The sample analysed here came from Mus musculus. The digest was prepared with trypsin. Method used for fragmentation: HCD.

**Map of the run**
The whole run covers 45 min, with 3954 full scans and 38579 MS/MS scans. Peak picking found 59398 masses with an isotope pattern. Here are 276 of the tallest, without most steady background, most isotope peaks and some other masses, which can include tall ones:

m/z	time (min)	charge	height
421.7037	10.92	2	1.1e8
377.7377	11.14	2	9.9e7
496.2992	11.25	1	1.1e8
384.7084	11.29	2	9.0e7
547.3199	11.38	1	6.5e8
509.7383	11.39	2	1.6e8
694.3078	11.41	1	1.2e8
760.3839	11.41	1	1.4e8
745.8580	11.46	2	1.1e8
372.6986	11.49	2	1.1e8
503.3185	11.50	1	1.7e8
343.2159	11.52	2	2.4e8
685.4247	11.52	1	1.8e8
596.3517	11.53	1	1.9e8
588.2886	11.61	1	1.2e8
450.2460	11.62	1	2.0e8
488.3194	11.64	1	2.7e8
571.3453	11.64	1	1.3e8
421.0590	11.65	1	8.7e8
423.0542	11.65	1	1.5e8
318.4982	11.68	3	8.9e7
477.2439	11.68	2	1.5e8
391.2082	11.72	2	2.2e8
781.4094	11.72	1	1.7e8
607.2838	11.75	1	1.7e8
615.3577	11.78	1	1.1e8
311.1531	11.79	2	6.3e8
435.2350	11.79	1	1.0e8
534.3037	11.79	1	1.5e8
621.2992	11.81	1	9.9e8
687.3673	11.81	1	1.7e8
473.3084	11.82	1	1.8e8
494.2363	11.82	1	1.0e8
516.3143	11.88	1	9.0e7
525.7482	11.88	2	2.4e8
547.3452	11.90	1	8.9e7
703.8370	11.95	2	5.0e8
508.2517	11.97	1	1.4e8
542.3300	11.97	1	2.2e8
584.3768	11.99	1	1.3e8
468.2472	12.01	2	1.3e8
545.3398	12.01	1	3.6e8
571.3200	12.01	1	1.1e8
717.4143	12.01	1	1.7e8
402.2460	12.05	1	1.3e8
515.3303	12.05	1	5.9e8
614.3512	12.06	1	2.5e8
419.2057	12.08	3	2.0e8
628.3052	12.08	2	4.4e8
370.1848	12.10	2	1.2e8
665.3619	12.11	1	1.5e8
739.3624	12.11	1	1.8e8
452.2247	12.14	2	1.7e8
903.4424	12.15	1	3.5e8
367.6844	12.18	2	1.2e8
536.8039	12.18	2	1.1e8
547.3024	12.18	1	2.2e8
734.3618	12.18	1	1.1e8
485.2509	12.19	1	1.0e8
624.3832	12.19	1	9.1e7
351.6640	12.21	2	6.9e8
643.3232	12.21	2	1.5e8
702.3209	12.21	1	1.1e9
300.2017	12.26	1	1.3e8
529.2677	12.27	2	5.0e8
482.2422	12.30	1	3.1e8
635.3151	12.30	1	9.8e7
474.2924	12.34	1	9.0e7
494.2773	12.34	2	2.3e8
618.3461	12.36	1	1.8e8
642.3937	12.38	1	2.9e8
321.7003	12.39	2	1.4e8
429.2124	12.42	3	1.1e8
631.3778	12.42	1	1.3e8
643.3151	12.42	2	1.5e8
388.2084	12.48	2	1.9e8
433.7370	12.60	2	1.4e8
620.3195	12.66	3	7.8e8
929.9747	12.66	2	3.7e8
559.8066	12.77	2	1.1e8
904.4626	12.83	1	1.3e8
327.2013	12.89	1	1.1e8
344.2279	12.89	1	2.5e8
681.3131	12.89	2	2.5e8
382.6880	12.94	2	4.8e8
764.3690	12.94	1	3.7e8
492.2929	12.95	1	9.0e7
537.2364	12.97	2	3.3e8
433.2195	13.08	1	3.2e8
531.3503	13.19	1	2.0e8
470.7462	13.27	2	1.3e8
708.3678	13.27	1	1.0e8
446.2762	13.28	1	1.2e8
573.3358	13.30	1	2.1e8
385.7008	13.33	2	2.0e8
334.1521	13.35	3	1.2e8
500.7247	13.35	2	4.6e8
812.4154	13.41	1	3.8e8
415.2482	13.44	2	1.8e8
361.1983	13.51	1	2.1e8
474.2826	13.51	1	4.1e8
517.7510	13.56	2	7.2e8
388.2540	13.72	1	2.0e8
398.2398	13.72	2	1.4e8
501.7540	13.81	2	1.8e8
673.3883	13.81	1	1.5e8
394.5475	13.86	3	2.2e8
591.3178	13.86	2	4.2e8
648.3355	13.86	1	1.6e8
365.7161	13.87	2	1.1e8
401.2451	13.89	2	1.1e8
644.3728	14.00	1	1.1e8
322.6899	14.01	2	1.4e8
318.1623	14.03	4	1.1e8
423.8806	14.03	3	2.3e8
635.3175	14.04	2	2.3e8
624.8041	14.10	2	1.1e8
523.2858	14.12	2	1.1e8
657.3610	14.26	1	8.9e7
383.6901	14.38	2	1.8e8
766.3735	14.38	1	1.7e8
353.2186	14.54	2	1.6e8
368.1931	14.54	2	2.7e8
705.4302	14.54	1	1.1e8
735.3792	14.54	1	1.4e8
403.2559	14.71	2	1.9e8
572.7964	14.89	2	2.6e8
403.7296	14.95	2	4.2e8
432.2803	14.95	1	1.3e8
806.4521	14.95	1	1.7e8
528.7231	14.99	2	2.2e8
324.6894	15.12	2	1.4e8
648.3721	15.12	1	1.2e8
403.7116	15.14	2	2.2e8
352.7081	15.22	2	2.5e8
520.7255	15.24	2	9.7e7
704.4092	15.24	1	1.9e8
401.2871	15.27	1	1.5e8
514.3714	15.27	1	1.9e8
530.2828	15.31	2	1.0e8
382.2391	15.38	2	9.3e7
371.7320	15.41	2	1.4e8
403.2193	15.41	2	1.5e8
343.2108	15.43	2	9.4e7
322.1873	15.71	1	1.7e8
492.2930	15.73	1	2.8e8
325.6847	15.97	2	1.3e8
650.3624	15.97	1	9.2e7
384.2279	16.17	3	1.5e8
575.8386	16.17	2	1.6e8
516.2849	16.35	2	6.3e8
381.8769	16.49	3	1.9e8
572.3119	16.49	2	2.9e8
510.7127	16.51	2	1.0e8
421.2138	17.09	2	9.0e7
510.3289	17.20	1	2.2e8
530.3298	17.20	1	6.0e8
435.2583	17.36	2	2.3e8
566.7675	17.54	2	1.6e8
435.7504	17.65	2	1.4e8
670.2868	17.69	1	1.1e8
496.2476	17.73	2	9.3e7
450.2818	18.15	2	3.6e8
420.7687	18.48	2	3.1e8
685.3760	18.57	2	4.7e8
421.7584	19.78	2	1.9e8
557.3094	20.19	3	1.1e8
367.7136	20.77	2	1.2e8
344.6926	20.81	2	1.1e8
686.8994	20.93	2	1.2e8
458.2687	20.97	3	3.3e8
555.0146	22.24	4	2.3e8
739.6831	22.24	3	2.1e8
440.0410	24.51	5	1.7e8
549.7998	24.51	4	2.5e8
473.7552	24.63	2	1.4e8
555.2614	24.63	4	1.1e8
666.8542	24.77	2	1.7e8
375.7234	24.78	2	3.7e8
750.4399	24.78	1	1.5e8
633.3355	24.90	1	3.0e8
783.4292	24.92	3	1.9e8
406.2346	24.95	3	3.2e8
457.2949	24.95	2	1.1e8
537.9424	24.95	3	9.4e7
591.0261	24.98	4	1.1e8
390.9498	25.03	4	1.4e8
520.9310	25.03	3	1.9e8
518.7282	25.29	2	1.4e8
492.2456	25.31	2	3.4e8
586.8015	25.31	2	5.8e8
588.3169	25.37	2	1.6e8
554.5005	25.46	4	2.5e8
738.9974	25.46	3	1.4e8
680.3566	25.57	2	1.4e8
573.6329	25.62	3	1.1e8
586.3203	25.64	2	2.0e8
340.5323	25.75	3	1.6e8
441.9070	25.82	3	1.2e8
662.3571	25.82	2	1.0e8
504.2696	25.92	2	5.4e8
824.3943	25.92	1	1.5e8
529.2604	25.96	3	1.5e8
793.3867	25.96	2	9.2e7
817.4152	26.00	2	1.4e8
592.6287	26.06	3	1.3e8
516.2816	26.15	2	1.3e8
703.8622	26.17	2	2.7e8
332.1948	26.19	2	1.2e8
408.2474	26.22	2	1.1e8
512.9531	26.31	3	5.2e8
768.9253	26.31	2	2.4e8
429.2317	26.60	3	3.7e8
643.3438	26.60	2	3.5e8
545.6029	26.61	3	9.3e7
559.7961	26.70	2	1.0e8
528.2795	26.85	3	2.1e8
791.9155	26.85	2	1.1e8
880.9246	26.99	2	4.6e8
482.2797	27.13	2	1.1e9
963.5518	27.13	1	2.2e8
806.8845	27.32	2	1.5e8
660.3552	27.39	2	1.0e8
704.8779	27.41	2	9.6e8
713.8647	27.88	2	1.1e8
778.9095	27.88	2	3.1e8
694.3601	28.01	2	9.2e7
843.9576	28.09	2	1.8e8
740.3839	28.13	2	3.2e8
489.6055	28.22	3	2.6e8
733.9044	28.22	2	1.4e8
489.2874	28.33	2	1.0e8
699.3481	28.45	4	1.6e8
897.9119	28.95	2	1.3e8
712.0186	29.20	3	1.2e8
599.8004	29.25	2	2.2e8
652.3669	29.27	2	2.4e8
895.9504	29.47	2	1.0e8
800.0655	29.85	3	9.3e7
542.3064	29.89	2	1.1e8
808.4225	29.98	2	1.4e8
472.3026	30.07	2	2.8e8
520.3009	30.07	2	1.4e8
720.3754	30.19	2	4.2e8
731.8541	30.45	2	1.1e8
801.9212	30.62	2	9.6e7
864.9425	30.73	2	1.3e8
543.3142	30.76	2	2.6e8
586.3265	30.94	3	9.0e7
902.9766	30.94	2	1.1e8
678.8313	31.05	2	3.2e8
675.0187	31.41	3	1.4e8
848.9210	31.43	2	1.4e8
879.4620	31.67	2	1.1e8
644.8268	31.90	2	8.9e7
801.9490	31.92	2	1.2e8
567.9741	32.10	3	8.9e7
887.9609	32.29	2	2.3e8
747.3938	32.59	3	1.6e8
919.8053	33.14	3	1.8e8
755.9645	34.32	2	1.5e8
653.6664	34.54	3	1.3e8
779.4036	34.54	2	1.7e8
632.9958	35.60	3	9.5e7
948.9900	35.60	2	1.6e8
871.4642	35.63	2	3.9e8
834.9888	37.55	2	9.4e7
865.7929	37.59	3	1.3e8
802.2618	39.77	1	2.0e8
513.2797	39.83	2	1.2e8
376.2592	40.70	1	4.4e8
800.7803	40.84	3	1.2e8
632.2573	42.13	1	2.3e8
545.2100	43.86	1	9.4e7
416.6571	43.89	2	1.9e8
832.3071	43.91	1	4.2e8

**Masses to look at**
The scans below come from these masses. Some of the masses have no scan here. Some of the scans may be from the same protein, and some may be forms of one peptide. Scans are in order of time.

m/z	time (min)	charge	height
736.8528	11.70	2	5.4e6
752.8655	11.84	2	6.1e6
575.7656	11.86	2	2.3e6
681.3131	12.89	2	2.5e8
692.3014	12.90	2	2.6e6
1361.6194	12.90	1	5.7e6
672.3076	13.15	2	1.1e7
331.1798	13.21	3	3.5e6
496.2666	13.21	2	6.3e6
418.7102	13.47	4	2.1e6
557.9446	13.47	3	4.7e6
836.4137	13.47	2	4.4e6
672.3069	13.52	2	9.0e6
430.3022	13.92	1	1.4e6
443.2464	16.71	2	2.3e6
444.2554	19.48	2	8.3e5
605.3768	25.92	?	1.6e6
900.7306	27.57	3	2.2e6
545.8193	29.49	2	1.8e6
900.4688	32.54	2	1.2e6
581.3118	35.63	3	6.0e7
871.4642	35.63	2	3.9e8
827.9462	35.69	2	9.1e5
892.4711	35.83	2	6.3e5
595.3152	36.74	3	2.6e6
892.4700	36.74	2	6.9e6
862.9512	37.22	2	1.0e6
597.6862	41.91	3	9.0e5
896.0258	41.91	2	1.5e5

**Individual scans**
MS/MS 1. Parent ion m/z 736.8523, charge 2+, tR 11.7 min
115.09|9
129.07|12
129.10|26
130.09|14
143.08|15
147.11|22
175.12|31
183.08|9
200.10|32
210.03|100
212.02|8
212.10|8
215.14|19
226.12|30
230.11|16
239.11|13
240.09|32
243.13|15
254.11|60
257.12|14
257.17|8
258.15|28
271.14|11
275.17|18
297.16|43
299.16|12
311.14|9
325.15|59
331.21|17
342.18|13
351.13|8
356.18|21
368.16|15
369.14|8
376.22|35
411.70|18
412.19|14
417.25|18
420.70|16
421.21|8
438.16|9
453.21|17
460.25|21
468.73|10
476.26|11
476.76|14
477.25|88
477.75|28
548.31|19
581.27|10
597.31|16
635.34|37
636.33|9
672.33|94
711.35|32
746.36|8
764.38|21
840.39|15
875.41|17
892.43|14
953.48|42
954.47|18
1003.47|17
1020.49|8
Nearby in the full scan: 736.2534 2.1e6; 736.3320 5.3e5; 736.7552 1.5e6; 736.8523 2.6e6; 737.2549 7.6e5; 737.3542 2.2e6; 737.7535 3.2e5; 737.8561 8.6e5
Top candidate: [Glu->pyro-Glu]-EAAAQQQESATTQK, moderate
Source protein: Rhodopsin (Rho, P15409), if the peptide is right
Marked peaks: 129.10 = y(1)-18 | 130.09 = y(1)-17 | 147.11 = y(1) | 183.08 = b(2) | 226.12 = a(3) | 254.11 = b(3) | 271.14 = internal AAQ | 275.17 = y(2) | 297.16 = a(4) | 325.15 = b(4) | 342.18 = internal AAAQ | 376.22 = y(3) | 453.21 = b(5) | 548.31 = y(5) | 581.27 = b(6) | 635.34 = y(6) | 672.33 = y(13)-18^2 | 746.36 = y(7)-18 | 764.38 = y(7) | 875.41 = y(8)-17 | 892.43 = y(8) | 1003.47 = y(9)-17 | 1020.49 = y(9)

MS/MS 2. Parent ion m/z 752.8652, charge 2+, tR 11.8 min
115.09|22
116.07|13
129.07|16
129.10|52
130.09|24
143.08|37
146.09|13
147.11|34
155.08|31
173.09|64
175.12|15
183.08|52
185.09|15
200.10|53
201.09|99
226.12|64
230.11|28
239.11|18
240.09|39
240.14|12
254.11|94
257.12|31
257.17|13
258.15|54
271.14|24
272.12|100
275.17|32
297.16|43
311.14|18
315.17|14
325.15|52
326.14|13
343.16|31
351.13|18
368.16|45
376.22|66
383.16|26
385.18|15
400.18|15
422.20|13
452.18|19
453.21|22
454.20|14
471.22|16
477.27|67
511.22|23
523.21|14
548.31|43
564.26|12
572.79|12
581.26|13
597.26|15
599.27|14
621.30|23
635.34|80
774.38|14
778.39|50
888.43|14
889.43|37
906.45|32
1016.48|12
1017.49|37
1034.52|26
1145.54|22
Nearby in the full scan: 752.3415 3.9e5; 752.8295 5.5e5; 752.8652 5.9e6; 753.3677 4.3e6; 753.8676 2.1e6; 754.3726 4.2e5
Top candidate: EAAAQQQE[Methyl]SATTQK, strong
Source protein: Rhodopsin (Rho, P15409)
Marked peaks: 115.09 = internal AA-28 | 129.10 = y(1)-18 | 130.09 = y(1)-17 | 143.08 = internal AA | 147.11 = y(1) | 173.09 = a(2) | 183.08 = b(2)-18 | 200.10 = internal AQ | 201.09 = b(2) | 230.11 = internal TQ | 254.11 = b(3)-18 | 257.12 = internal QQ | 258.15 = y(2)-17 | 271.14 = internal AAQ | 272.12 = b(3) | 275.17 = y(2) | 315.17 = a(4) | 325.15 = b(4)-18 | 343.16 = b(4) | 376.22 = y(3) | 400.18 = internal QQE[Methyl] | 453.21 = b(5)-18 | 454.20 = b(5)-17 | 471.22 = b(5) | 477.27 = y(4) | 548.31 = y(5) | 572.79 = y(10)-18^2 | 599.27 = b(6) | 635.34 = y(6) | 778.39 = y(7) | 888.43 = y(8)-18 | 889.43 = y(8)-17 | 906.45 = y(8) | 1016.48 = y(9)-18 | 1017.49 = y(9)-17 | 1034.52 = y(9) | 1145.54 = y(10)-17

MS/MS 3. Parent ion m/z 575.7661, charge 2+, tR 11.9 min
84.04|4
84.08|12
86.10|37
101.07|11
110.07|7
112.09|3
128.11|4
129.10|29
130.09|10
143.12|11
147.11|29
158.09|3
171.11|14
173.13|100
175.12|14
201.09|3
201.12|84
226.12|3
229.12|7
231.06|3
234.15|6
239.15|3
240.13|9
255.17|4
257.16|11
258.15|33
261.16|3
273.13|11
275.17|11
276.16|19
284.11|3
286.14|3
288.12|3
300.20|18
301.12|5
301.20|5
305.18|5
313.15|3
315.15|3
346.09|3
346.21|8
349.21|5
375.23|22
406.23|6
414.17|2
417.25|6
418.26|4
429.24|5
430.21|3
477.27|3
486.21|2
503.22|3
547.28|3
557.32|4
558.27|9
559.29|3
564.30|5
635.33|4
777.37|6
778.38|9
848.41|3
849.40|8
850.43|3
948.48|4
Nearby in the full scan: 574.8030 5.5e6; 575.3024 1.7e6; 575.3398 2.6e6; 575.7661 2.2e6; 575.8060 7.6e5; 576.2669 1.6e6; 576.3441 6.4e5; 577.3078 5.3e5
Top candidate: LGDDDASATASK, very strong
Source protein: Rhodopsin (Rho, P15409)
Marked peaks: 84.08 = imm(K-17) | 86.10 = imm(L/I) | 129.10 = y(1)-18 | 130.09 = y(1)-17 | 143.12 = a(2) | 147.11 = y(1) | 171.11 = b(2) | 234.15 = y(2) | 258.15 = a(3) | 286.14 = b(3) | 305.18 = y(3) | 346.09 = internal DDD | 406.23 = y(4) | 477.27 = y(5) | 547.28 = y(6)-17 | 564.30 = y(6) | 635.33 = y(7)

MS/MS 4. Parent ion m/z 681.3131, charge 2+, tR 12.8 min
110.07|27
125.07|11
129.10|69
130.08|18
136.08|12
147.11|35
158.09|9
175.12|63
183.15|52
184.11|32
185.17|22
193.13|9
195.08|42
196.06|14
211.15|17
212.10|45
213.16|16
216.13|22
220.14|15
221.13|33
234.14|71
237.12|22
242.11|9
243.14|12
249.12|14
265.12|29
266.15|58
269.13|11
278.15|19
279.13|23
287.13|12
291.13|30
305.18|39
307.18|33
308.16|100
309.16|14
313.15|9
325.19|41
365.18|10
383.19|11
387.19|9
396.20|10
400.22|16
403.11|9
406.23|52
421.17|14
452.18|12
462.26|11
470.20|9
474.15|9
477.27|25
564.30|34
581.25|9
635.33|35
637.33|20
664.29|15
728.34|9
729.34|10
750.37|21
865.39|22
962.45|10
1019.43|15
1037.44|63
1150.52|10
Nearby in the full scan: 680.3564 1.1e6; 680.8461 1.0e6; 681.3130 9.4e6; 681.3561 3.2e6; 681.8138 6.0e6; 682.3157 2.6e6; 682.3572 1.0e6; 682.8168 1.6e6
Relative to scan 3, the neutral mass is about 211.09 Da heavier. The peaks in common include scan 3's y(1), y(2), y(3), y(4), y(5), y(6) and y(7).
Top candidate: NPLGDDDASATASK, very strong
Source protein: Rhodopsin (Rho, P15409)
Marked peaks: 129.10 = y(1)-18 | 130.08 = y(1)-17 | 147.11 = y(1) | 183.15 = internal PL-28 | 184.11 = a(2) | 195.08 = b(2)-17 | 211.15 = internal PL | 212.10 = b(2) | 216.13 = y(2)-18 | 234.14 = y(2) | 305.18 = y(3) | 307.18 = b(3)-18 | 308.16 = b(3)-17 | 325.19 = b(3) | 365.18 = b(4)-17 | 383.19 = internal PLGD | 406.23 = y(4) | 477.27 = y(5) | 564.30 = y(6) | 635.33 = y(7) | 750.37 = y(8) | 865.39 = y(9) | 1019.43 = y(11)-18 | 1037.44 = y(11) | 1150.52 = y(12)

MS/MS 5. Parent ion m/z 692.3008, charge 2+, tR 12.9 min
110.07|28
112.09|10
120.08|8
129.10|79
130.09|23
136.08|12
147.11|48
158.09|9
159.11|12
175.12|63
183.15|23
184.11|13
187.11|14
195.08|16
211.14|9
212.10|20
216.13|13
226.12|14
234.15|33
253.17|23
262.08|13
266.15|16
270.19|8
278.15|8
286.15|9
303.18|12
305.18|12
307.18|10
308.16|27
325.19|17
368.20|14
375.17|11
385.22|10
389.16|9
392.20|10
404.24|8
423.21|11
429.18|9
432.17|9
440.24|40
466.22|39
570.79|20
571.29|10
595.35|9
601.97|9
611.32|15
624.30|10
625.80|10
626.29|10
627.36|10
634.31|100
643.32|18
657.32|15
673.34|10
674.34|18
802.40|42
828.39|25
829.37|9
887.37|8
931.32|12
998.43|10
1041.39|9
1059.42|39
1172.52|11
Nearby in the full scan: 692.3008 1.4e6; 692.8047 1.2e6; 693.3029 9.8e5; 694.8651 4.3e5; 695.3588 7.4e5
Top candidate: NPLGDDDASATASK with a sodium ion in place of a proton (+21.982 Da) (unlocalised), weak
Source protein: Rhodopsin (Rho, P15409), if the peptide is right
Marked peaks: 129.10 = y(1)-18 | 130.09 = y(1)-17 | 147.11 = y(1) | 184.11 = a(2) | 195.08 = b(2)-17 | 212.10 = b(2) | 216.13 = y(2)-18 | 234.15 = y(2) | 305.18 = y(3) | 307.18 = b(3)-18 | 308.16 = b(3)-17 | 325.19 = b(3) | 887.37 = y(9) | 1059.42 = y(11) | 1172.52 = y(12)

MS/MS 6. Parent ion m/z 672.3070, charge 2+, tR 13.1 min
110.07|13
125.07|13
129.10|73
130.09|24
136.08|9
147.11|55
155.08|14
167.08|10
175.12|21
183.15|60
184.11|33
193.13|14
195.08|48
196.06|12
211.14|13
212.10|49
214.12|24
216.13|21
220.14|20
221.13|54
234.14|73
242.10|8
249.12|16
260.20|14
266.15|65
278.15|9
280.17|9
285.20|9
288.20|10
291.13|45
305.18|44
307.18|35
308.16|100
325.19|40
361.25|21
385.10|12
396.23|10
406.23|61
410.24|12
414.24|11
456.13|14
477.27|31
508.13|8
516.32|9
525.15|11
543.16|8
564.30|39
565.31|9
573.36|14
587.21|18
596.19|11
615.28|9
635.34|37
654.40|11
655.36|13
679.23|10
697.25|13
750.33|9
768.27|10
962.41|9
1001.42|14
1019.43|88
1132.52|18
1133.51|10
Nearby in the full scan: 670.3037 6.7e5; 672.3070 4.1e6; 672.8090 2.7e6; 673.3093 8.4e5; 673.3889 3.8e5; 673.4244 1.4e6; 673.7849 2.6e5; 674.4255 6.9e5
Top candidate: NPLGDD[Dehydrated]DASATASK, very weak; else NPLGD[Dehydrated]DDASATASK, very weak; else NPLGDDD[Dehydrated]ASATASK, very weak
Source protein: Rhodopsin (Rho, P15409)
Marked peaks (top candidate): 129.10 = y(1)-18 | 130.09 = y(1)-17 | 147.11 = y(1) | 183.15 = internal PL-28 | 184.11 = a(2) | 195.08 = b(2)-17 | 211.14 = internal PL | 212.10 = b(2) | 216.13 = y(2)-18 | 234.14 = y(2) | 305.18 = y(3) | 307.18 = b(3)-18 | 308.16 = b(3)-17 | 325.19 = b(3) | 385.10 = internal GDD[Dehydrated]D | 406.23 = y(4) | 477.27 = y(5) | 564.30 = y(6) | 615.28 = y(13)^2 | 635.34 = y(7) | 962.41 = y(10) | 1001.42 = y(11)-18 | 1019.43 = y(11) | 1132.52 = y(12)

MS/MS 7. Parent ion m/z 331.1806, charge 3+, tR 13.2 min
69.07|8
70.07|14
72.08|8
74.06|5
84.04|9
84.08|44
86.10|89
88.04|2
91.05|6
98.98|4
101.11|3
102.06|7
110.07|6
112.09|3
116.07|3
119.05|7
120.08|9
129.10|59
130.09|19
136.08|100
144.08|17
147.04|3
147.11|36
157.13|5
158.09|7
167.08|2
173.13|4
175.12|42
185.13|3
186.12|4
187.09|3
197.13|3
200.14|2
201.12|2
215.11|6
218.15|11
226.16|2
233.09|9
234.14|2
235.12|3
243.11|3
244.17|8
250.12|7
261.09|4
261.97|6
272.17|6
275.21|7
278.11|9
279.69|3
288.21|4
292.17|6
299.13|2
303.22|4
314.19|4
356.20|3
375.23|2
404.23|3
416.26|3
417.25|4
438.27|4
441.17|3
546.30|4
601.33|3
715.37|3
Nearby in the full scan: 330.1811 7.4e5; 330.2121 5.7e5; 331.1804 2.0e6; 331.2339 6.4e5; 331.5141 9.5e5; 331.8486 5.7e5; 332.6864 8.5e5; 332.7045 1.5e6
Top candidate: IYNYYKK, very strong
Source protein: Transaldolase (Taldo1, Q93092)
Marked peaks: 74.06 = y(1)^2 | 84.08 = imm(K-17) | 86.10 = imm(L/I) | 101.11 = imm(K) | 129.10 = y(1)-18 | 130.09 = y(1)-17 | 136.08 = imm(Y) | 147.11 = y(1) | 275.21 = y(2) | 438.27 = y(3) | 441.17 = internal YNY | 601.33 = y(4) | 715.37 = y(5)

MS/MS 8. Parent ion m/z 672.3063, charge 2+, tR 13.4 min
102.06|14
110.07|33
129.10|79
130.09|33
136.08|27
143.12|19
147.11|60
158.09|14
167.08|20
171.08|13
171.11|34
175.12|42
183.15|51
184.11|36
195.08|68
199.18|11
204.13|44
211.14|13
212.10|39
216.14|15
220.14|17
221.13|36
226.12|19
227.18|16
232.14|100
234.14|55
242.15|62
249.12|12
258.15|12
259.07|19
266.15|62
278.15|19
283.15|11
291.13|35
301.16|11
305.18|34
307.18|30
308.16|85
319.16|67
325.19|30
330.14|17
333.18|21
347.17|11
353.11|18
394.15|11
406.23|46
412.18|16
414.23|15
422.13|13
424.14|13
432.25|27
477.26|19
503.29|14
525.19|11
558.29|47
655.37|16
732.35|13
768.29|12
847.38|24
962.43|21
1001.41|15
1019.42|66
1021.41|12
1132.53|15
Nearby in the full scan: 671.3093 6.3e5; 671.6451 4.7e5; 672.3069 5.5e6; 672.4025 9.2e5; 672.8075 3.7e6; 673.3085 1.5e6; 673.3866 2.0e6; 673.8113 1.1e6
Relative to scan 4, this peptide measures about 18.01 Da lighter. Recurring here: scan 4's b(2), b(3), y(1), y(2), y(3), y(4) and y(5). Moved by the same mass: scan 4's y(8) to 732.35, y(9) to 847.38, y(11) to 1019.42.
Top candidate: NPLGDDD[Dehydrated]ASATASK, weak; else NPLGDDDAS[Dehydrated]ATASK, very weak
Source protein: Rhodopsin (Rho, P15409)
Marked peaks (top candidate): 129.10 = y(1)-18 | 130.09 = y(1)-17 | 147.11 = y(1) | 184.11 = a(2) | 195.08 = b(2)-17 | 212.10 = b(2) | 216.14 = y(2)-18 | 234.14 = y(2) | 305.18 = y(3) | 307.18 = b(3)-18 | 308.16 = b(3)-17 | 325.19 = b(3) | 406.23 = y(4) | 477.26 = y(5) | 732.35 = y(8) | 847.38 = y(9) | 1001.41 = y(11)-18 | 1019.42 = y(11) | 1021.41 = b(11)-18

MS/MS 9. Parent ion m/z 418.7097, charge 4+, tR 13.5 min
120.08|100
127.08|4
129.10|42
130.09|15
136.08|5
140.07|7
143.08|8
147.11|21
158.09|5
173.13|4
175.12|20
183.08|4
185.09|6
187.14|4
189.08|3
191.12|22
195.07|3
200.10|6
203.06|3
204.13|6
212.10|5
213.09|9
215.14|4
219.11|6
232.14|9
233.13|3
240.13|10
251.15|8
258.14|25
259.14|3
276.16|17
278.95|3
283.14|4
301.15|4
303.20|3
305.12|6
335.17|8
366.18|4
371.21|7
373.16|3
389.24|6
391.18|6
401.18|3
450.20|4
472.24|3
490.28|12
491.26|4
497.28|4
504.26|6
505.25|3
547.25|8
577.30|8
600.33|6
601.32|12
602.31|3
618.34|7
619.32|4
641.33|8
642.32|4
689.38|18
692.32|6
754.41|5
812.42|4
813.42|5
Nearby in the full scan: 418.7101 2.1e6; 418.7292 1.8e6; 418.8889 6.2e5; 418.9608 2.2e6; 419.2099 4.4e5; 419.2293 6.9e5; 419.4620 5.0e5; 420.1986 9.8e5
Top candidate: AAQTSDSEKIHLDEK, very strong
Source protein: Transaldolase (Taldo1, Q93092)
Marked peaks: 129.10 = y(1)-18 | 130.09 = y(1)-17 | 143.08 = b(2) | 147.11 = y(1) | 258.14 = y(2)-18 | 276.16 = y(2) | 283.14 = internal AQT-18 | 301.15 = internal AQT | 366.18 = internal HLD | 391.18 = y(3) | 504.26 = y(4) | 641.33 = y(5) | 754.41 = y(6)

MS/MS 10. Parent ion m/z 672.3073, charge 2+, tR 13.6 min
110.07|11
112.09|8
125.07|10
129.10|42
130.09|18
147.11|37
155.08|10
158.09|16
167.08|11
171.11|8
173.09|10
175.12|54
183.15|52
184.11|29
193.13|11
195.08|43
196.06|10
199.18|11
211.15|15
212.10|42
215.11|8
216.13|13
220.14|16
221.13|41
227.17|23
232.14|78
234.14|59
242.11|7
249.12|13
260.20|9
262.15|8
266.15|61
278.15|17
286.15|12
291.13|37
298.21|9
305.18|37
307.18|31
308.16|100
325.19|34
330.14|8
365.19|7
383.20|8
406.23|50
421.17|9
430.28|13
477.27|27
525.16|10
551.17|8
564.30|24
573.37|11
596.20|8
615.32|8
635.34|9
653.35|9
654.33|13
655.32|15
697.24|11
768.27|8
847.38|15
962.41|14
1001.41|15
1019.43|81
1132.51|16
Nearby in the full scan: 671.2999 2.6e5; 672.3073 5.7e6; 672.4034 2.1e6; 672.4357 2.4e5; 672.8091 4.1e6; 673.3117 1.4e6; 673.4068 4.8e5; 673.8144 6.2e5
Top candidate: NPLGDD[Dehydrated]DASATASK, weak; else NPLGDDD[Dehydrated]ASATASK, weak
Source protein: Rhodopsin (Rho, P15409)
Marked peaks (top candidate): 129.10 = y(1)-18 | 130.09 = y(1)-17 | 147.11 = y(1) | 155.08 = internal AT-18 | 171.11 = internal LG | 173.09 = internal AT | 183.15 = internal PL-28 | 184.11 = a(2) | 195.08 = b(2)-17 | 211.15 = internal PL | 212.10 = b(2) | 216.13 = y(2)-18 | 234.14 = y(2) | 305.18 = y(3) | 307.18 = b(3)-18 | 308.16 = b(3)-17 | 325.19 = b(3) | 365.19 = b(4)-17 | 406.23 = y(4) | 477.27 = y(5) | 564.30 = y(6) | 635.34 = y(7) | 847.38 = y(9) | 962.41 = y(10) | 1001.41 = y(11)-18 | 1019.43 = y(11) | 1132.51 = y(12)

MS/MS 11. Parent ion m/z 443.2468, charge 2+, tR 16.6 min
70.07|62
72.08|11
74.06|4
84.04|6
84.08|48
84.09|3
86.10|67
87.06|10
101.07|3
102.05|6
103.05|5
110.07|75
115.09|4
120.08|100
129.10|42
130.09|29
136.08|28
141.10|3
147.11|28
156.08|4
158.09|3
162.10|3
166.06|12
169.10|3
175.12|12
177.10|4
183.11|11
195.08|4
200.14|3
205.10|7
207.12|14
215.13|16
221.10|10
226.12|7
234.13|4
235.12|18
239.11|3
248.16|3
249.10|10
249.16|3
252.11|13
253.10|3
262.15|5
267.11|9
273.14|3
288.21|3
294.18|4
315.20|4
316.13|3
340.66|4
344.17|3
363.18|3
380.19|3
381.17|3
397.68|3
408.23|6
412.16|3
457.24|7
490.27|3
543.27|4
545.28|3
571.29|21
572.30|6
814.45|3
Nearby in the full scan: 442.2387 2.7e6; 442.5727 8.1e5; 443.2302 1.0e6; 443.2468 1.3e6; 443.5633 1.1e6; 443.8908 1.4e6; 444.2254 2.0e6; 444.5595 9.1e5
Top candidate: unidentified

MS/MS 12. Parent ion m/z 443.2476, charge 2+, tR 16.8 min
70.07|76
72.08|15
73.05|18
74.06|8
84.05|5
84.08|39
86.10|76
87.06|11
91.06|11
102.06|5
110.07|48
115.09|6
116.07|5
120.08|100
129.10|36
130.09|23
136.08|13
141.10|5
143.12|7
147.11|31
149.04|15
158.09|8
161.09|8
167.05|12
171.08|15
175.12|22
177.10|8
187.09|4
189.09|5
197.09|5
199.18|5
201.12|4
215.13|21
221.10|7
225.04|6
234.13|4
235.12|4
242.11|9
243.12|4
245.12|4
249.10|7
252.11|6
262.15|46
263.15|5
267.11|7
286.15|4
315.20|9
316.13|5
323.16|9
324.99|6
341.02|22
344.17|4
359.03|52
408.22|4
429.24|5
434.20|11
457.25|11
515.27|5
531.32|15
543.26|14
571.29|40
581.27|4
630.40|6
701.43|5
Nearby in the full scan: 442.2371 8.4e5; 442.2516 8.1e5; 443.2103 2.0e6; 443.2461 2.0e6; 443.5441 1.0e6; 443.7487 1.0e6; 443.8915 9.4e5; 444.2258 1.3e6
Top candidate: M[Oxidation]LT[Dehydrated]INPAK, moderate
Source protein: Calcium/calmodulin-dependent protein kinase type II subunit delta (Camk2d, Q6PHZ2) (or a close relative), if the peptide is right
Marked peaks: 70.07 = imm(P) | 84.08 = imm(K-17) | 86.10 = imm(L/I) | 87.06 = imm(N) | 129.10 = y(1)-18 | 130.09 = y(1)-17 | 147.11 = y(1) | 201.12 = y(2)-17 | 243.12 = b(2)-18 | 263.15 = y(5)-17^2 | 315.20 = y(3) | 344.17 = b(3) | 429.24 = y(4) | 457.25 = b(4) | 571.29 = b(5)

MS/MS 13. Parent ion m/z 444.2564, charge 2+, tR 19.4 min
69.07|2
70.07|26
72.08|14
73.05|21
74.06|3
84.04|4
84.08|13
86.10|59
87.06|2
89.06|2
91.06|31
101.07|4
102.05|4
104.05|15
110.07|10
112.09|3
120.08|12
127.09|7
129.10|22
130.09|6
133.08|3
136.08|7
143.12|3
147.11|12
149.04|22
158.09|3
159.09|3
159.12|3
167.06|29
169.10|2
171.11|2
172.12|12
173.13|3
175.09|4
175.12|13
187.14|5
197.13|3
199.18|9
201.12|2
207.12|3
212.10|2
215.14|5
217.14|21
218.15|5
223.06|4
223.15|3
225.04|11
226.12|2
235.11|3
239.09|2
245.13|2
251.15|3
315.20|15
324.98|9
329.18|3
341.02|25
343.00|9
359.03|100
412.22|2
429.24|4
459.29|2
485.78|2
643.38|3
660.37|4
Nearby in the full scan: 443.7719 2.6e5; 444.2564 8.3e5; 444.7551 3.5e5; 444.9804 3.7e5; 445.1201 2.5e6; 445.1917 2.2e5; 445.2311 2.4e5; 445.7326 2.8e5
Top candidate: MLTINPAK, very strong
Source protein: Calcium/calmodulin-dependent protein kinase type II subunit delta (Camk2d, Q6PHZ2) (or a close relative)
Marked peaks: 70.07 = imm(P) | 74.06 = imm(T) | 84.08 = imm(K-17) | 86.10 = imm(L/I) | 87.06 = imm(N) | 104.05 = imm(M) | 129.10 = y(1)-18 | 130.09 = y(1)-17 | 147.11 = y(1) | 201.12 = y(2)-17 | 217.14 = a(2) | 218.15 = y(2) | 245.13 = b(2) | 315.20 = y(3) | 329.18 = internal TIN | 412.22 = y(4)-17 | 429.24 = y(4) | 643.38 = y(6)

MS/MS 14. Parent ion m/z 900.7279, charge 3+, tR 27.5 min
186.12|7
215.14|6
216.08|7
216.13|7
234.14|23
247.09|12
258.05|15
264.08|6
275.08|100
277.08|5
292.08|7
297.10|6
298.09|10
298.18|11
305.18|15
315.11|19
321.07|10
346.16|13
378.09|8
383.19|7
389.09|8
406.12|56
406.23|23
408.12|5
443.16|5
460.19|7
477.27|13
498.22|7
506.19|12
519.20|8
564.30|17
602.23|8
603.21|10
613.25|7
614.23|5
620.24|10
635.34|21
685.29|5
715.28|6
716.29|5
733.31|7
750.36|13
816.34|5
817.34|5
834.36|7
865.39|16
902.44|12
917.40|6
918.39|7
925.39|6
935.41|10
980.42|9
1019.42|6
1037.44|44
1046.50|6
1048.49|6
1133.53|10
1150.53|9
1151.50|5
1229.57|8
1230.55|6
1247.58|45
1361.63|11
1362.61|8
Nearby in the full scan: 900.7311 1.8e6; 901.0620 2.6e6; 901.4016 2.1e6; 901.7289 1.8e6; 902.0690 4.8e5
Compared with scan 4, the neutral mass is about 1338.55 Da heavier. Shared peaks include that scan's y(4), y(5), y(6), y(7), y(8), y(9), y(11) and y(12).
Top candidate: NC[Carbamidomethyl]MLTTLC[Carbamidomethyl]C[Carbamidomethyl]GKNPLGDDDASATASK, very strong
Source protein: Rhodopsin (Rho, P15409)
Marked peaks: 186.12 = internal GK | 215.14 = internal LT | 216.13 = y(2)-18 | 234.14 = y(2) | 247.09 = a(2) | 258.05 = b(2)-17 | 264.08 = internal C[Carbamidomethyl]M-28 | 275.08 = b(2) | 292.08 = internal C[Carbamidomethyl]M | 305.18 = y(3) | 321.07 = internal C[Carbamidomethyl]C[Carbamidomethyl] | 378.09 = internal C[Carbamidomethyl]C[Carbamidomethyl]G | 383.19 = internal PLGD | 389.09 = b(3)-17 | 406.12 = b(3) | 406.23 = y(4) | 477.27 = y(5) | 498.22 = internal PLGDD | 506.19 = internal C[Carbamidomethyl]C[Carbamidomethyl]GK | 519.20 = b(4) | 564.30 = y(6) | 635.34 = y(7) | 750.36 = y(8) | 865.39 = y(9) | 918.39 = b(16)^2 | 925.39 = y(18)-17^2 | 980.42 = y(10) | 1019.42 = y(11)-18 | 1037.44 = y(11) | 1150.53 = y(12) | 1229.57 = y(13)-18 | 1230.55 = y(13)-17 | 1247.58 = y(13) | 1361.63 = y(14)

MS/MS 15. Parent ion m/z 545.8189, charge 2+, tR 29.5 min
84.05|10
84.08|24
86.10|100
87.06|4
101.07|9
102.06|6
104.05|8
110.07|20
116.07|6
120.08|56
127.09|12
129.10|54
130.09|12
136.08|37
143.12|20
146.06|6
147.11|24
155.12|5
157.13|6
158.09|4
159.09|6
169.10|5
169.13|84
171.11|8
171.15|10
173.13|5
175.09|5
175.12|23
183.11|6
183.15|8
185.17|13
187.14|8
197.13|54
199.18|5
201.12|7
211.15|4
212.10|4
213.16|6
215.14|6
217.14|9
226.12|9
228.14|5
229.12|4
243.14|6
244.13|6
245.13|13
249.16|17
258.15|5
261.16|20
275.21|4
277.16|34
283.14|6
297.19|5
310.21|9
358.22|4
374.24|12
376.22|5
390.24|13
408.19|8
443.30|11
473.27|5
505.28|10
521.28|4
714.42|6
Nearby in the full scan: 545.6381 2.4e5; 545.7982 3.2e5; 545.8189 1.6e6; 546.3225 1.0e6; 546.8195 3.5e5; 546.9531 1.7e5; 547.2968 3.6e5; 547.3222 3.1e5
Top candidate: PVIYIMLNK, very strong
Source protein: Rhodopsin (Rho, P15409)
Marked peaks: 84.08 = imm(K-17) | 86.10 = imm(L/I) | 87.06 = imm(N) | 104.05 = imm(M) | 129.10 = y(1)-18 | 130.09 = y(1)-17 | 136.08 = imm(Y) | 147.11 = y(1) | 169.13 = a(2) | 185.17 = internal VI-28 | 197.13 = b(2) | 213.16 = internal VI | 217.14 = internal IM-28 | 228.14 = internal LN | 244.13 = y(2)-17 | 245.13 = internal IM | 249.16 = internal IY-28 | 261.16 = y(2) | 277.16 = internal IY | 310.21 = b(3) | 358.22 = internal IML | 374.24 = y(3) | 376.22 = internal VIY | 390.24 = internal IYI | 408.19 = internal YIM | 473.27 = b(4) | 505.28 = y(4) | 521.28 = internal IYIM

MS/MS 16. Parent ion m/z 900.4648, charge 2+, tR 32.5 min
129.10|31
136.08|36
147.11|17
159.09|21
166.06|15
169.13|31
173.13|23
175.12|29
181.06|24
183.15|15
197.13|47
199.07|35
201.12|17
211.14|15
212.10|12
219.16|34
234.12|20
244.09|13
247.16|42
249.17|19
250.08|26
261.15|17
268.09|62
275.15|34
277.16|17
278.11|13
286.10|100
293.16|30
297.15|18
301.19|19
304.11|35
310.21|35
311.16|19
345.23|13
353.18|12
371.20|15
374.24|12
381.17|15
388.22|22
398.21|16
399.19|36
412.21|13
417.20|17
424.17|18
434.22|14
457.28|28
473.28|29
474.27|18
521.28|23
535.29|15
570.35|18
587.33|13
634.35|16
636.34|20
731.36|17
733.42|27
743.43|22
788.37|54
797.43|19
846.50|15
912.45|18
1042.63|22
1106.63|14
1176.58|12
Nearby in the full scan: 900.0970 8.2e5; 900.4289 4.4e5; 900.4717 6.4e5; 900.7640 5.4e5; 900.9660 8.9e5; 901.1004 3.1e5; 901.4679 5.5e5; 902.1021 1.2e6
Compared with scan 15, this peptide measures about 709.29 Da heavier. Shared peaks include scan 15's y(1), y(2) and y(3).
Top candidate: [Acetyl]-SSSIYNPVIYIM[Oxidation]LNK, strong
Source protein: Rhodopsin (Rho, P15409)
Marked peaks: 129.10 = y(1)-18 | 136.08 = imm(Y) | 147.11 = y(1) | 199.07 = b(2)-18 | 261.15 = y(2) | 286.10 = b(3)-18 | 304.11 = b(3) | 310.21 = internal PVI | 374.24 = y(3) | 399.19 = b(4)-18 | 417.20 = b(4) | 473.28 = internal PVIY | 521.28 = y(4) | 634.35 = y(5) | 797.43 = y(6) | 1042.63 = y(9)-64 | 1106.63 = y(9)

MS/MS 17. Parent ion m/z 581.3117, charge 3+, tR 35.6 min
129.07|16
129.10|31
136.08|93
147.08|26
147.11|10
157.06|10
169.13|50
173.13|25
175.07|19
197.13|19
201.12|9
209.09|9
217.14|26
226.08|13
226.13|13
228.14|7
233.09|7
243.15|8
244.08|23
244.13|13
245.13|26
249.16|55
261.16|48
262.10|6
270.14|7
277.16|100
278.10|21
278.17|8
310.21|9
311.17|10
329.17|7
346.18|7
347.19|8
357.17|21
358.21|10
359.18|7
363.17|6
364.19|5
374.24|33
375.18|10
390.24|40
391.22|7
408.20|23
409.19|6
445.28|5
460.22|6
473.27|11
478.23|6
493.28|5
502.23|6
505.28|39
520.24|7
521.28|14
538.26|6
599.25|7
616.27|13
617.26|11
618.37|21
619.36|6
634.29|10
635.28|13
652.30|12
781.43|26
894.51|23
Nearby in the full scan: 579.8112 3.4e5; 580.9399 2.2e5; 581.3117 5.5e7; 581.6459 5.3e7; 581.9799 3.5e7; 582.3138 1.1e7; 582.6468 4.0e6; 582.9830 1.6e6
Compared with scan 15, this peptide measures about 651.29 Da heavier. Recurring here: scan 15's y(1), y(2), y(3) and y(4).
Top candidate: SSSIYNPVIYIMLNK, very strong
Source protein: Rhodopsin (Rho, P15409)
Marked peaks: 129.10 = y(1)-18 | 136.08 = imm(Y) | 147.08 = a(2) | 147.11 = y(1) | 157.06 = b(2)-18 | 175.07 = b(2) | 243.15 = y(2)-18 | 261.16 = y(2) | 262.10 = b(3) | 310.21 = internal PVI | 311.17 = internal NPV | 346.18 = internal SIY-18 | 357.17 = b(4)-18 | 358.21 = internal IML | 359.18 = internal MLN | 364.19 = internal SIY | 374.24 = y(3) | 375.18 = b(4) | 390.24 = internal IYI | 391.22 = y(6)^2 | 408.20 = internal YIM | 505.28 = y(4) | 520.24 = b(5)-18 | 521.28 = internal IYIM | 538.26 = b(5) | 618.37 = y(5) | 634.29 = b(6)-18 | 635.28 = b(6)-17 | 652.30 = b(6) | 781.43 = y(6) | 894.51 = y(7)

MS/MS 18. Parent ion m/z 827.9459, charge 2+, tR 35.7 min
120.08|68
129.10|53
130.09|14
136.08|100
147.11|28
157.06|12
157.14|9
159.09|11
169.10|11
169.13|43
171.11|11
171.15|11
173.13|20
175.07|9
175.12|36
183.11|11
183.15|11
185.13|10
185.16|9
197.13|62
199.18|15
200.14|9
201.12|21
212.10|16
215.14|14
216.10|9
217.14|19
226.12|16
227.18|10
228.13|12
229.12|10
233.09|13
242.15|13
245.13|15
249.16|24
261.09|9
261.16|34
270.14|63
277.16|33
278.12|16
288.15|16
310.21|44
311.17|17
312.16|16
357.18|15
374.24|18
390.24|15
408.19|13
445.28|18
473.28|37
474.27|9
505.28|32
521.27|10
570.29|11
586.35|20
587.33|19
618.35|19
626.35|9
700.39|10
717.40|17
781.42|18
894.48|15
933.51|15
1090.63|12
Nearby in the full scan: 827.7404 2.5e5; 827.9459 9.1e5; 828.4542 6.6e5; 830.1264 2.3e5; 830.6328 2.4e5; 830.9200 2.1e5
Compared with scan 17, the neutral mass is about 87.04 Da lighter. Recurring here: that scan's b(2), y(1), y(2), y(3), y(4), y(5) and y(6).
Top candidate: SSIYNPVIYIMLNK, very strong
Source protein: Rhodopsin (Rho, P15409)
Marked peaks: 129.10 = y(1)-18 | 130.09 = y(1)-17 | 136.08 = imm(Y) | 147.11 = y(1) | 157.06 = b(2)-18 | 175.07 = b(2) | 261.16 = y(2) | 270.14 = b(3)-18 | 288.15 = b(3) | 310.21 = internal PVI | 311.17 = internal NPV | 374.24 = y(3) | 390.24 = internal IYI | 408.19 = internal YIM | 473.28 = internal PVIY | 505.28 = y(4) | 521.27 = internal IYIM | 618.35 = y(5) | 717.40 = internal PVIYIM | 781.42 = y(6) | 1090.63 = y(9)

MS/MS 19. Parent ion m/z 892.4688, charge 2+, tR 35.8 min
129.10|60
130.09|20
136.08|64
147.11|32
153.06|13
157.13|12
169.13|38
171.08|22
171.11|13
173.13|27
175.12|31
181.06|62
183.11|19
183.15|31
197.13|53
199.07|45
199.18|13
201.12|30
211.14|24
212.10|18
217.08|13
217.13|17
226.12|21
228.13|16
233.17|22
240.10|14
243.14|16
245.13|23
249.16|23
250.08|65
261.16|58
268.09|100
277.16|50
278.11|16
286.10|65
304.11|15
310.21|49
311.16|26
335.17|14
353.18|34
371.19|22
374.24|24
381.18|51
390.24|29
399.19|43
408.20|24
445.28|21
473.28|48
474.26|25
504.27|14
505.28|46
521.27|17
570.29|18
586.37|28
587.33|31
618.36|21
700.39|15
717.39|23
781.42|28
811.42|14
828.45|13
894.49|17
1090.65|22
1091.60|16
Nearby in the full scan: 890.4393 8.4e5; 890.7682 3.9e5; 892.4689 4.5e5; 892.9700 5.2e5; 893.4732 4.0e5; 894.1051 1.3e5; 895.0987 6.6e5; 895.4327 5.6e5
Relative to scan 16, the neutral mass is about 15.99 Da lighter. Shared peaks include scan 16's b(3), y(1), y(2) and y(3). Shifted by that mass: that scan's y(4) to 505.28, y(5) to 618.36, y(6) to 781.42, y(9) to 1090.65.
Top candidate: [Acetyl]-SSSIYNPVIYIMLNK, strong
Source protein: Rhodopsin (Rho, P15409)
Marked peaks: 129.10 = y(1)-18 | 130.09 = y(1)-17 | 136.08 = imm(Y) | 147.11 = y(1) | 199.07 = b(2)-18 | 217.08 = b(2) | 261.16 = y(2) | 286.10 = b(3)-18 | 304.11 = b(3) | 310.21 = internal PVI | 374.24 = y(3) | 390.24 = internal IYI | 399.19 = b(4)-18 | 408.20 = internal YIM | 505.28 = y(4) | 618.36 = y(5) | 781.42 = y(6) | 1090.65 = y(9)

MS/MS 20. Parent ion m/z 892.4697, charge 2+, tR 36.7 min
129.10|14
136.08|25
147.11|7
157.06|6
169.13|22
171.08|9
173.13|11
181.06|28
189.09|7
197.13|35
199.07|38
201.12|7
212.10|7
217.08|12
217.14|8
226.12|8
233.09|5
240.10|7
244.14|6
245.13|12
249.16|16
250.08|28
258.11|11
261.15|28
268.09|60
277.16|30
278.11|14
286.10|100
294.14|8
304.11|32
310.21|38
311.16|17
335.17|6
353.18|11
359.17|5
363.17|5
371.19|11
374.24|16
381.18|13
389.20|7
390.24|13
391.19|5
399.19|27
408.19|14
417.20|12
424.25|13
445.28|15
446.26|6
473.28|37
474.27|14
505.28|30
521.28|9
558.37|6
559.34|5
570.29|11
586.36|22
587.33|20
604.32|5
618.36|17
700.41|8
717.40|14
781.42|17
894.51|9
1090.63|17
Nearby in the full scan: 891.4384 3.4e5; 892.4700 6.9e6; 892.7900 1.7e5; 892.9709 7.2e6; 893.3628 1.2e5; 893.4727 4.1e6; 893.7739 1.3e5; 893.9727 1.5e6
The same precursor as scan 19. Shared peaks include that scan's b(3), y(1), y(2), y(3), y(4), y(5), y(6) and y(9).
Top candidate: [Acetyl]-SSSIYNPVIYIMLNK, strong
Source protein: Rhodopsin (Rho, P15409)
Marked peaks: 129.10 = y(1)-18 | 136.08 = imm(Y) | 147.11 = y(1) | 189.09 = a(2) | 199.07 = b(2)-18 | 217.08 = b(2) | 261.15 = y(2) | 286.10 = b(3)-18 | 304.11 = b(3) | 310.21 = internal PVI | 359.17 = internal MLN | 374.24 = y(3) | 389.20 = a(4) | 390.24 = internal IYI | 399.19 = b(4)-18 | 408.19 = internal YIM | 417.20 = b(4) | 424.25 = internal NPVI | 473.28 = internal PVIY | 505.28 = y(4) | 521.28 = internal IYIM | 586.36 = internal PVIYI | 618.36 = y(5) | 717.40 = internal PVIYIM | 781.42 = y(6) | 894.51 = y(7) | 1090.63 = y(9)

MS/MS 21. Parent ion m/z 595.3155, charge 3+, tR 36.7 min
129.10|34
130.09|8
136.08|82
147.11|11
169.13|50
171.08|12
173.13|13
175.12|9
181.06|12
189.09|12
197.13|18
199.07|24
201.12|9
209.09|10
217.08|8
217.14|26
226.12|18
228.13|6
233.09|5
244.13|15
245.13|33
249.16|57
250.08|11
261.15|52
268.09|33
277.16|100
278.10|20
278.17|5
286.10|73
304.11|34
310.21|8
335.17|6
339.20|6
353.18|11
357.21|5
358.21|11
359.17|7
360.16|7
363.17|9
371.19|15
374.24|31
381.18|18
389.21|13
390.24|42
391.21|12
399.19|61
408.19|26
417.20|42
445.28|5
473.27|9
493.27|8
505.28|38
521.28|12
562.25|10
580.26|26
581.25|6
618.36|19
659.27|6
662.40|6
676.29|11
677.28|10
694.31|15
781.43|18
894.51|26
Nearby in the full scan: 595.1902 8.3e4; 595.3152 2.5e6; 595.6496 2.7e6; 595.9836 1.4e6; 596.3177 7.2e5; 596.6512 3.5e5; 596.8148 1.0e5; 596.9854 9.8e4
Same neutral mass as scan 20, at another charge and at about the same time. The peaks in common include that scan's b(4), y(1), y(2), y(3), y(4), y(5), y(6) and y(7).
Top candidate: [Acetyl]-SSSIYNPVIYIMLNK, strong
Source protein: Rhodopsin (Rho, P15409)
Marked peaks: 129.10 = y(1)-18 | 130.09 = y(1)-17 | 136.08 = imm(Y) | 147.11 = y(1) | 169.13 = internal PV-28 | 173.13 = internal SI-28 | 189.09 = a(2) | 197.13 = internal PV | 199.07 = b(2)-18 | 201.12 = internal SI | 217.08 = b(2) | 217.14 = internal IM-28 | 228.13 = internal LN | 245.13 = internal IM | 249.16 = internal IY-28 | 261.15 = y(2) | 277.16 = internal IY | 286.10 = b(3)-18 | 304.11 = b(3) | 310.21 = internal PVI | 358.21 = internal IML | 359.17 = internal MLN | 374.24 = y(3) | 389.21 = a(4) | 390.24 = internal IYI | 399.19 = b(4)-18 | 408.19 = internal YIM | 417.20 = b(4) | 473.27 = internal PVIY | 505.28 = y(4) | 521.28 = internal IYIM | 562.25 = b(5)-18 | 580.26 = b(5) | 618.36 = y(5) | 676.29 = b(6)-18 | 677.28 = b(6)-17 | 694.31 = b(6) | 781.43 = y(6) | 894.51 = y(7)

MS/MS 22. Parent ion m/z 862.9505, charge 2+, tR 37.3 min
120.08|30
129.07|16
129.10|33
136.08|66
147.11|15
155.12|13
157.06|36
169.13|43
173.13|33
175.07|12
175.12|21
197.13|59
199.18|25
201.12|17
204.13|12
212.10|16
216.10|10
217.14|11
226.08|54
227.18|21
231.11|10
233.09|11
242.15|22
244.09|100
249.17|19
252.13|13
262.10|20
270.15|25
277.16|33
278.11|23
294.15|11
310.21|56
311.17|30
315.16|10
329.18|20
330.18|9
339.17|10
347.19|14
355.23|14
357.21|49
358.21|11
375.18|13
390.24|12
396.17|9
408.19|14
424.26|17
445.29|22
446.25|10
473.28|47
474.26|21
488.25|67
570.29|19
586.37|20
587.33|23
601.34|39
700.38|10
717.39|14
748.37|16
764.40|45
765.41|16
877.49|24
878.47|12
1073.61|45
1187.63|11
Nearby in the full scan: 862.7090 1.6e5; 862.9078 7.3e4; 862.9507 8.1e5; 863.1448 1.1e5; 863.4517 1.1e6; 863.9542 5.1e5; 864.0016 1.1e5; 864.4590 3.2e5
Relative to scan 17, this peptide measures about 17.03 Da lighter. Shared peaks include that scan's b(2), b(3) and y(1). Shifted by that mass: that scan's y(3) to 357.21, y(4) to 488.25, y(5) to 601.34, y(6) to 764.40, y(7) to 877.49.
Top candidate: SSSIYNPVIYIMLN[Ammonia-loss]K, moderate
Source protein: Rhodopsin (Rho, P15409), if the peptide is right
Marked peaks: 129.10 = y(1)-18 | 136.08 = imm(Y) | 147.11 = y(1) | 157.06 = b(2)-18 | 175.07 = b(2) | 244.09 = b(3)-18 | 262.10 = b(3) | 310.21 = internal PVI | 357.21 = y(3) | 390.24 = internal IYI | 408.19 = internal YIM | 473.28 = internal PVIY | 488.25 = y(4) | 601.34 = y(5) | 764.40 = y(6) | 877.49 = y(7) | 1073.61 = y(9) | 1187.63 = y(10)

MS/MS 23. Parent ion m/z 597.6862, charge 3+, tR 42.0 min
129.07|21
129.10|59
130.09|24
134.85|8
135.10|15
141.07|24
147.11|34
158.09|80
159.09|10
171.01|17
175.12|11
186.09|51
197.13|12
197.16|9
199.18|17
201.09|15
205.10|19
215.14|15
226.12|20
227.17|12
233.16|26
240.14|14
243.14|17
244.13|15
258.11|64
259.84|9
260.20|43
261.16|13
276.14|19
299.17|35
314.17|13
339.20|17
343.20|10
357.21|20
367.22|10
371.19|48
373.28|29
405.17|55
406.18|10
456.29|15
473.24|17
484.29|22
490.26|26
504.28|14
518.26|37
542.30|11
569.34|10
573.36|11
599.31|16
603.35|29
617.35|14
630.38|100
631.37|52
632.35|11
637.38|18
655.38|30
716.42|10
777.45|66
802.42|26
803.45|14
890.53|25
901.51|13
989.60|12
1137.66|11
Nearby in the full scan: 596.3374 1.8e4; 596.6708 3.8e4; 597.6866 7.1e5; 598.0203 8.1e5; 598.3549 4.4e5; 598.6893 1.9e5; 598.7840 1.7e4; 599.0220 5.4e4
Top candidate: NAIDKLFVLFGAEILK, very strong
Source protein: Transaldolase (Taldo1, Q93092)
Marked peaks: 129.10 = y(1)-18 | 130.09 = y(1)-17 | 147.11 = y(1) | 158.09 = a(2) | 186.09 = b(2) | 258.11 = internal GAE | 260.20 = y(2) | 276.14 = internal FGA | 299.17 = b(3) | 314.17 = internal AEI | 357.21 = internal IDK | 371.19 = internal GAEI | 373.28 = y(3) | 405.17 = internal FGAE | 504.28 = internal DKLF | 542.30 = b(5) | 573.36 = y(5) | 630.38 = y(6) | 637.38 = b(6)-18 | 655.38 = b(6) | 777.45 = y(7) | 890.53 = y(8) | 901.51 = b(8) | 989.60 = y(9)

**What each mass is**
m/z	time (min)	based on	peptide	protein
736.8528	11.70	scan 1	[Glu->pyro-Glu]-EAAAQQQESATTQK (uncertain)	Rho, if the peptide is right
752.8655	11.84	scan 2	EAAAQQQE[Methyl]SATTQK	Rho
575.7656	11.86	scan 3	LGDDDASATASK	Rho
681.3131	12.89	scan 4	NPLGDDDASATASK	Rho
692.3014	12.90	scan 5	NPLGDDDASATASK, carrying a sodium ion in place of a proton (+21.982 Da) at an undetermined site (only a guess)	Rho, if the peptide is right
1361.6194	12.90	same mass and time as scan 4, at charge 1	NPLGDDDASATASK	Rho
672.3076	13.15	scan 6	NPLGDD[Dehydrated]DASATASK (site uncertain)	Rho
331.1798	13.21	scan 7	IYNYYKK	Taldo1
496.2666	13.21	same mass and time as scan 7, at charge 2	IYNYYKK	Taldo1
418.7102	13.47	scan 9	AAQTSDSEKIHLDEK	Taldo1
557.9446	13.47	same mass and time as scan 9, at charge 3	AAQTSDSEKIHLDEK	Taldo1
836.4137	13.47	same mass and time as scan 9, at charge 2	AAQTSDSEKIHLDEK	Taldo1
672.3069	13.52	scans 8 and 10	NPLGDDD[Dehydrated]ASATASK (site uncertain)	Rho
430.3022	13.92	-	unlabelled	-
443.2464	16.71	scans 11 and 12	M[Oxidation]LT[Dehydrated]INPAK (uncertain)	Camk2d (or a close relative), if the peptide is right
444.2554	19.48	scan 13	MLTINPAK	Camk2d (or a close relative)
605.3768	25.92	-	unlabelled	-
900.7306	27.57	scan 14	NC[Carbamidomethyl]MLTTLC[Carbamidomethyl]C[Carbamidomethyl]GKNPLGDDDASATASK	Rho
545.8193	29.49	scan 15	PVIYIMLNK	Rho
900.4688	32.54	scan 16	[Acetyl]-SSSIYNPVIYIM[Oxidation]LNK	Rho
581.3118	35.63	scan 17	SSSIYNPVIYIMLNK	Rho
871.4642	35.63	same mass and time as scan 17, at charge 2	SSSIYNPVIYIMLNK	Rho
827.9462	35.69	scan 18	SSIYNPVIYIMLNK	Rho
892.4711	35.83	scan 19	[Acetyl]-SSSIYNPVIYIMLNK	Rho
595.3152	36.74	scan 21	[Acetyl]-SSSIYNPVIYIMLNK	Rho
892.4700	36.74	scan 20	[Acetyl]-SSSIYNPVIYIMLNK	Rho
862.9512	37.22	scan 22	SSSIYNPVIYIMLN[Ammonia-loss]K (uncertain)	Rho, if the peptide is right
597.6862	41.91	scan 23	NAIDKLFVLFGAEILK	Taldo1
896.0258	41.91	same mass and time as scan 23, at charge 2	NAIDKLFVLFGAEILK	Taldo1

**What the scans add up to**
- Scans 2, 3, 4, 6, 8, 10, 14, 15, 16, 17, 18, 19, 20 and 21: 7 peptides of Rhodopsin (Rho, P15409). These scans cover residues 232-245, 297-311 and 315-339 of its 348 residues. Scans 1, 5 and 22 may belong here too.
- Scans 7, 9 and 23: 3 peptides of Transaldolase (Taldo1, Q93092). These scans cover residues 82-97, 220-226 and 278-292 of its 337 residues.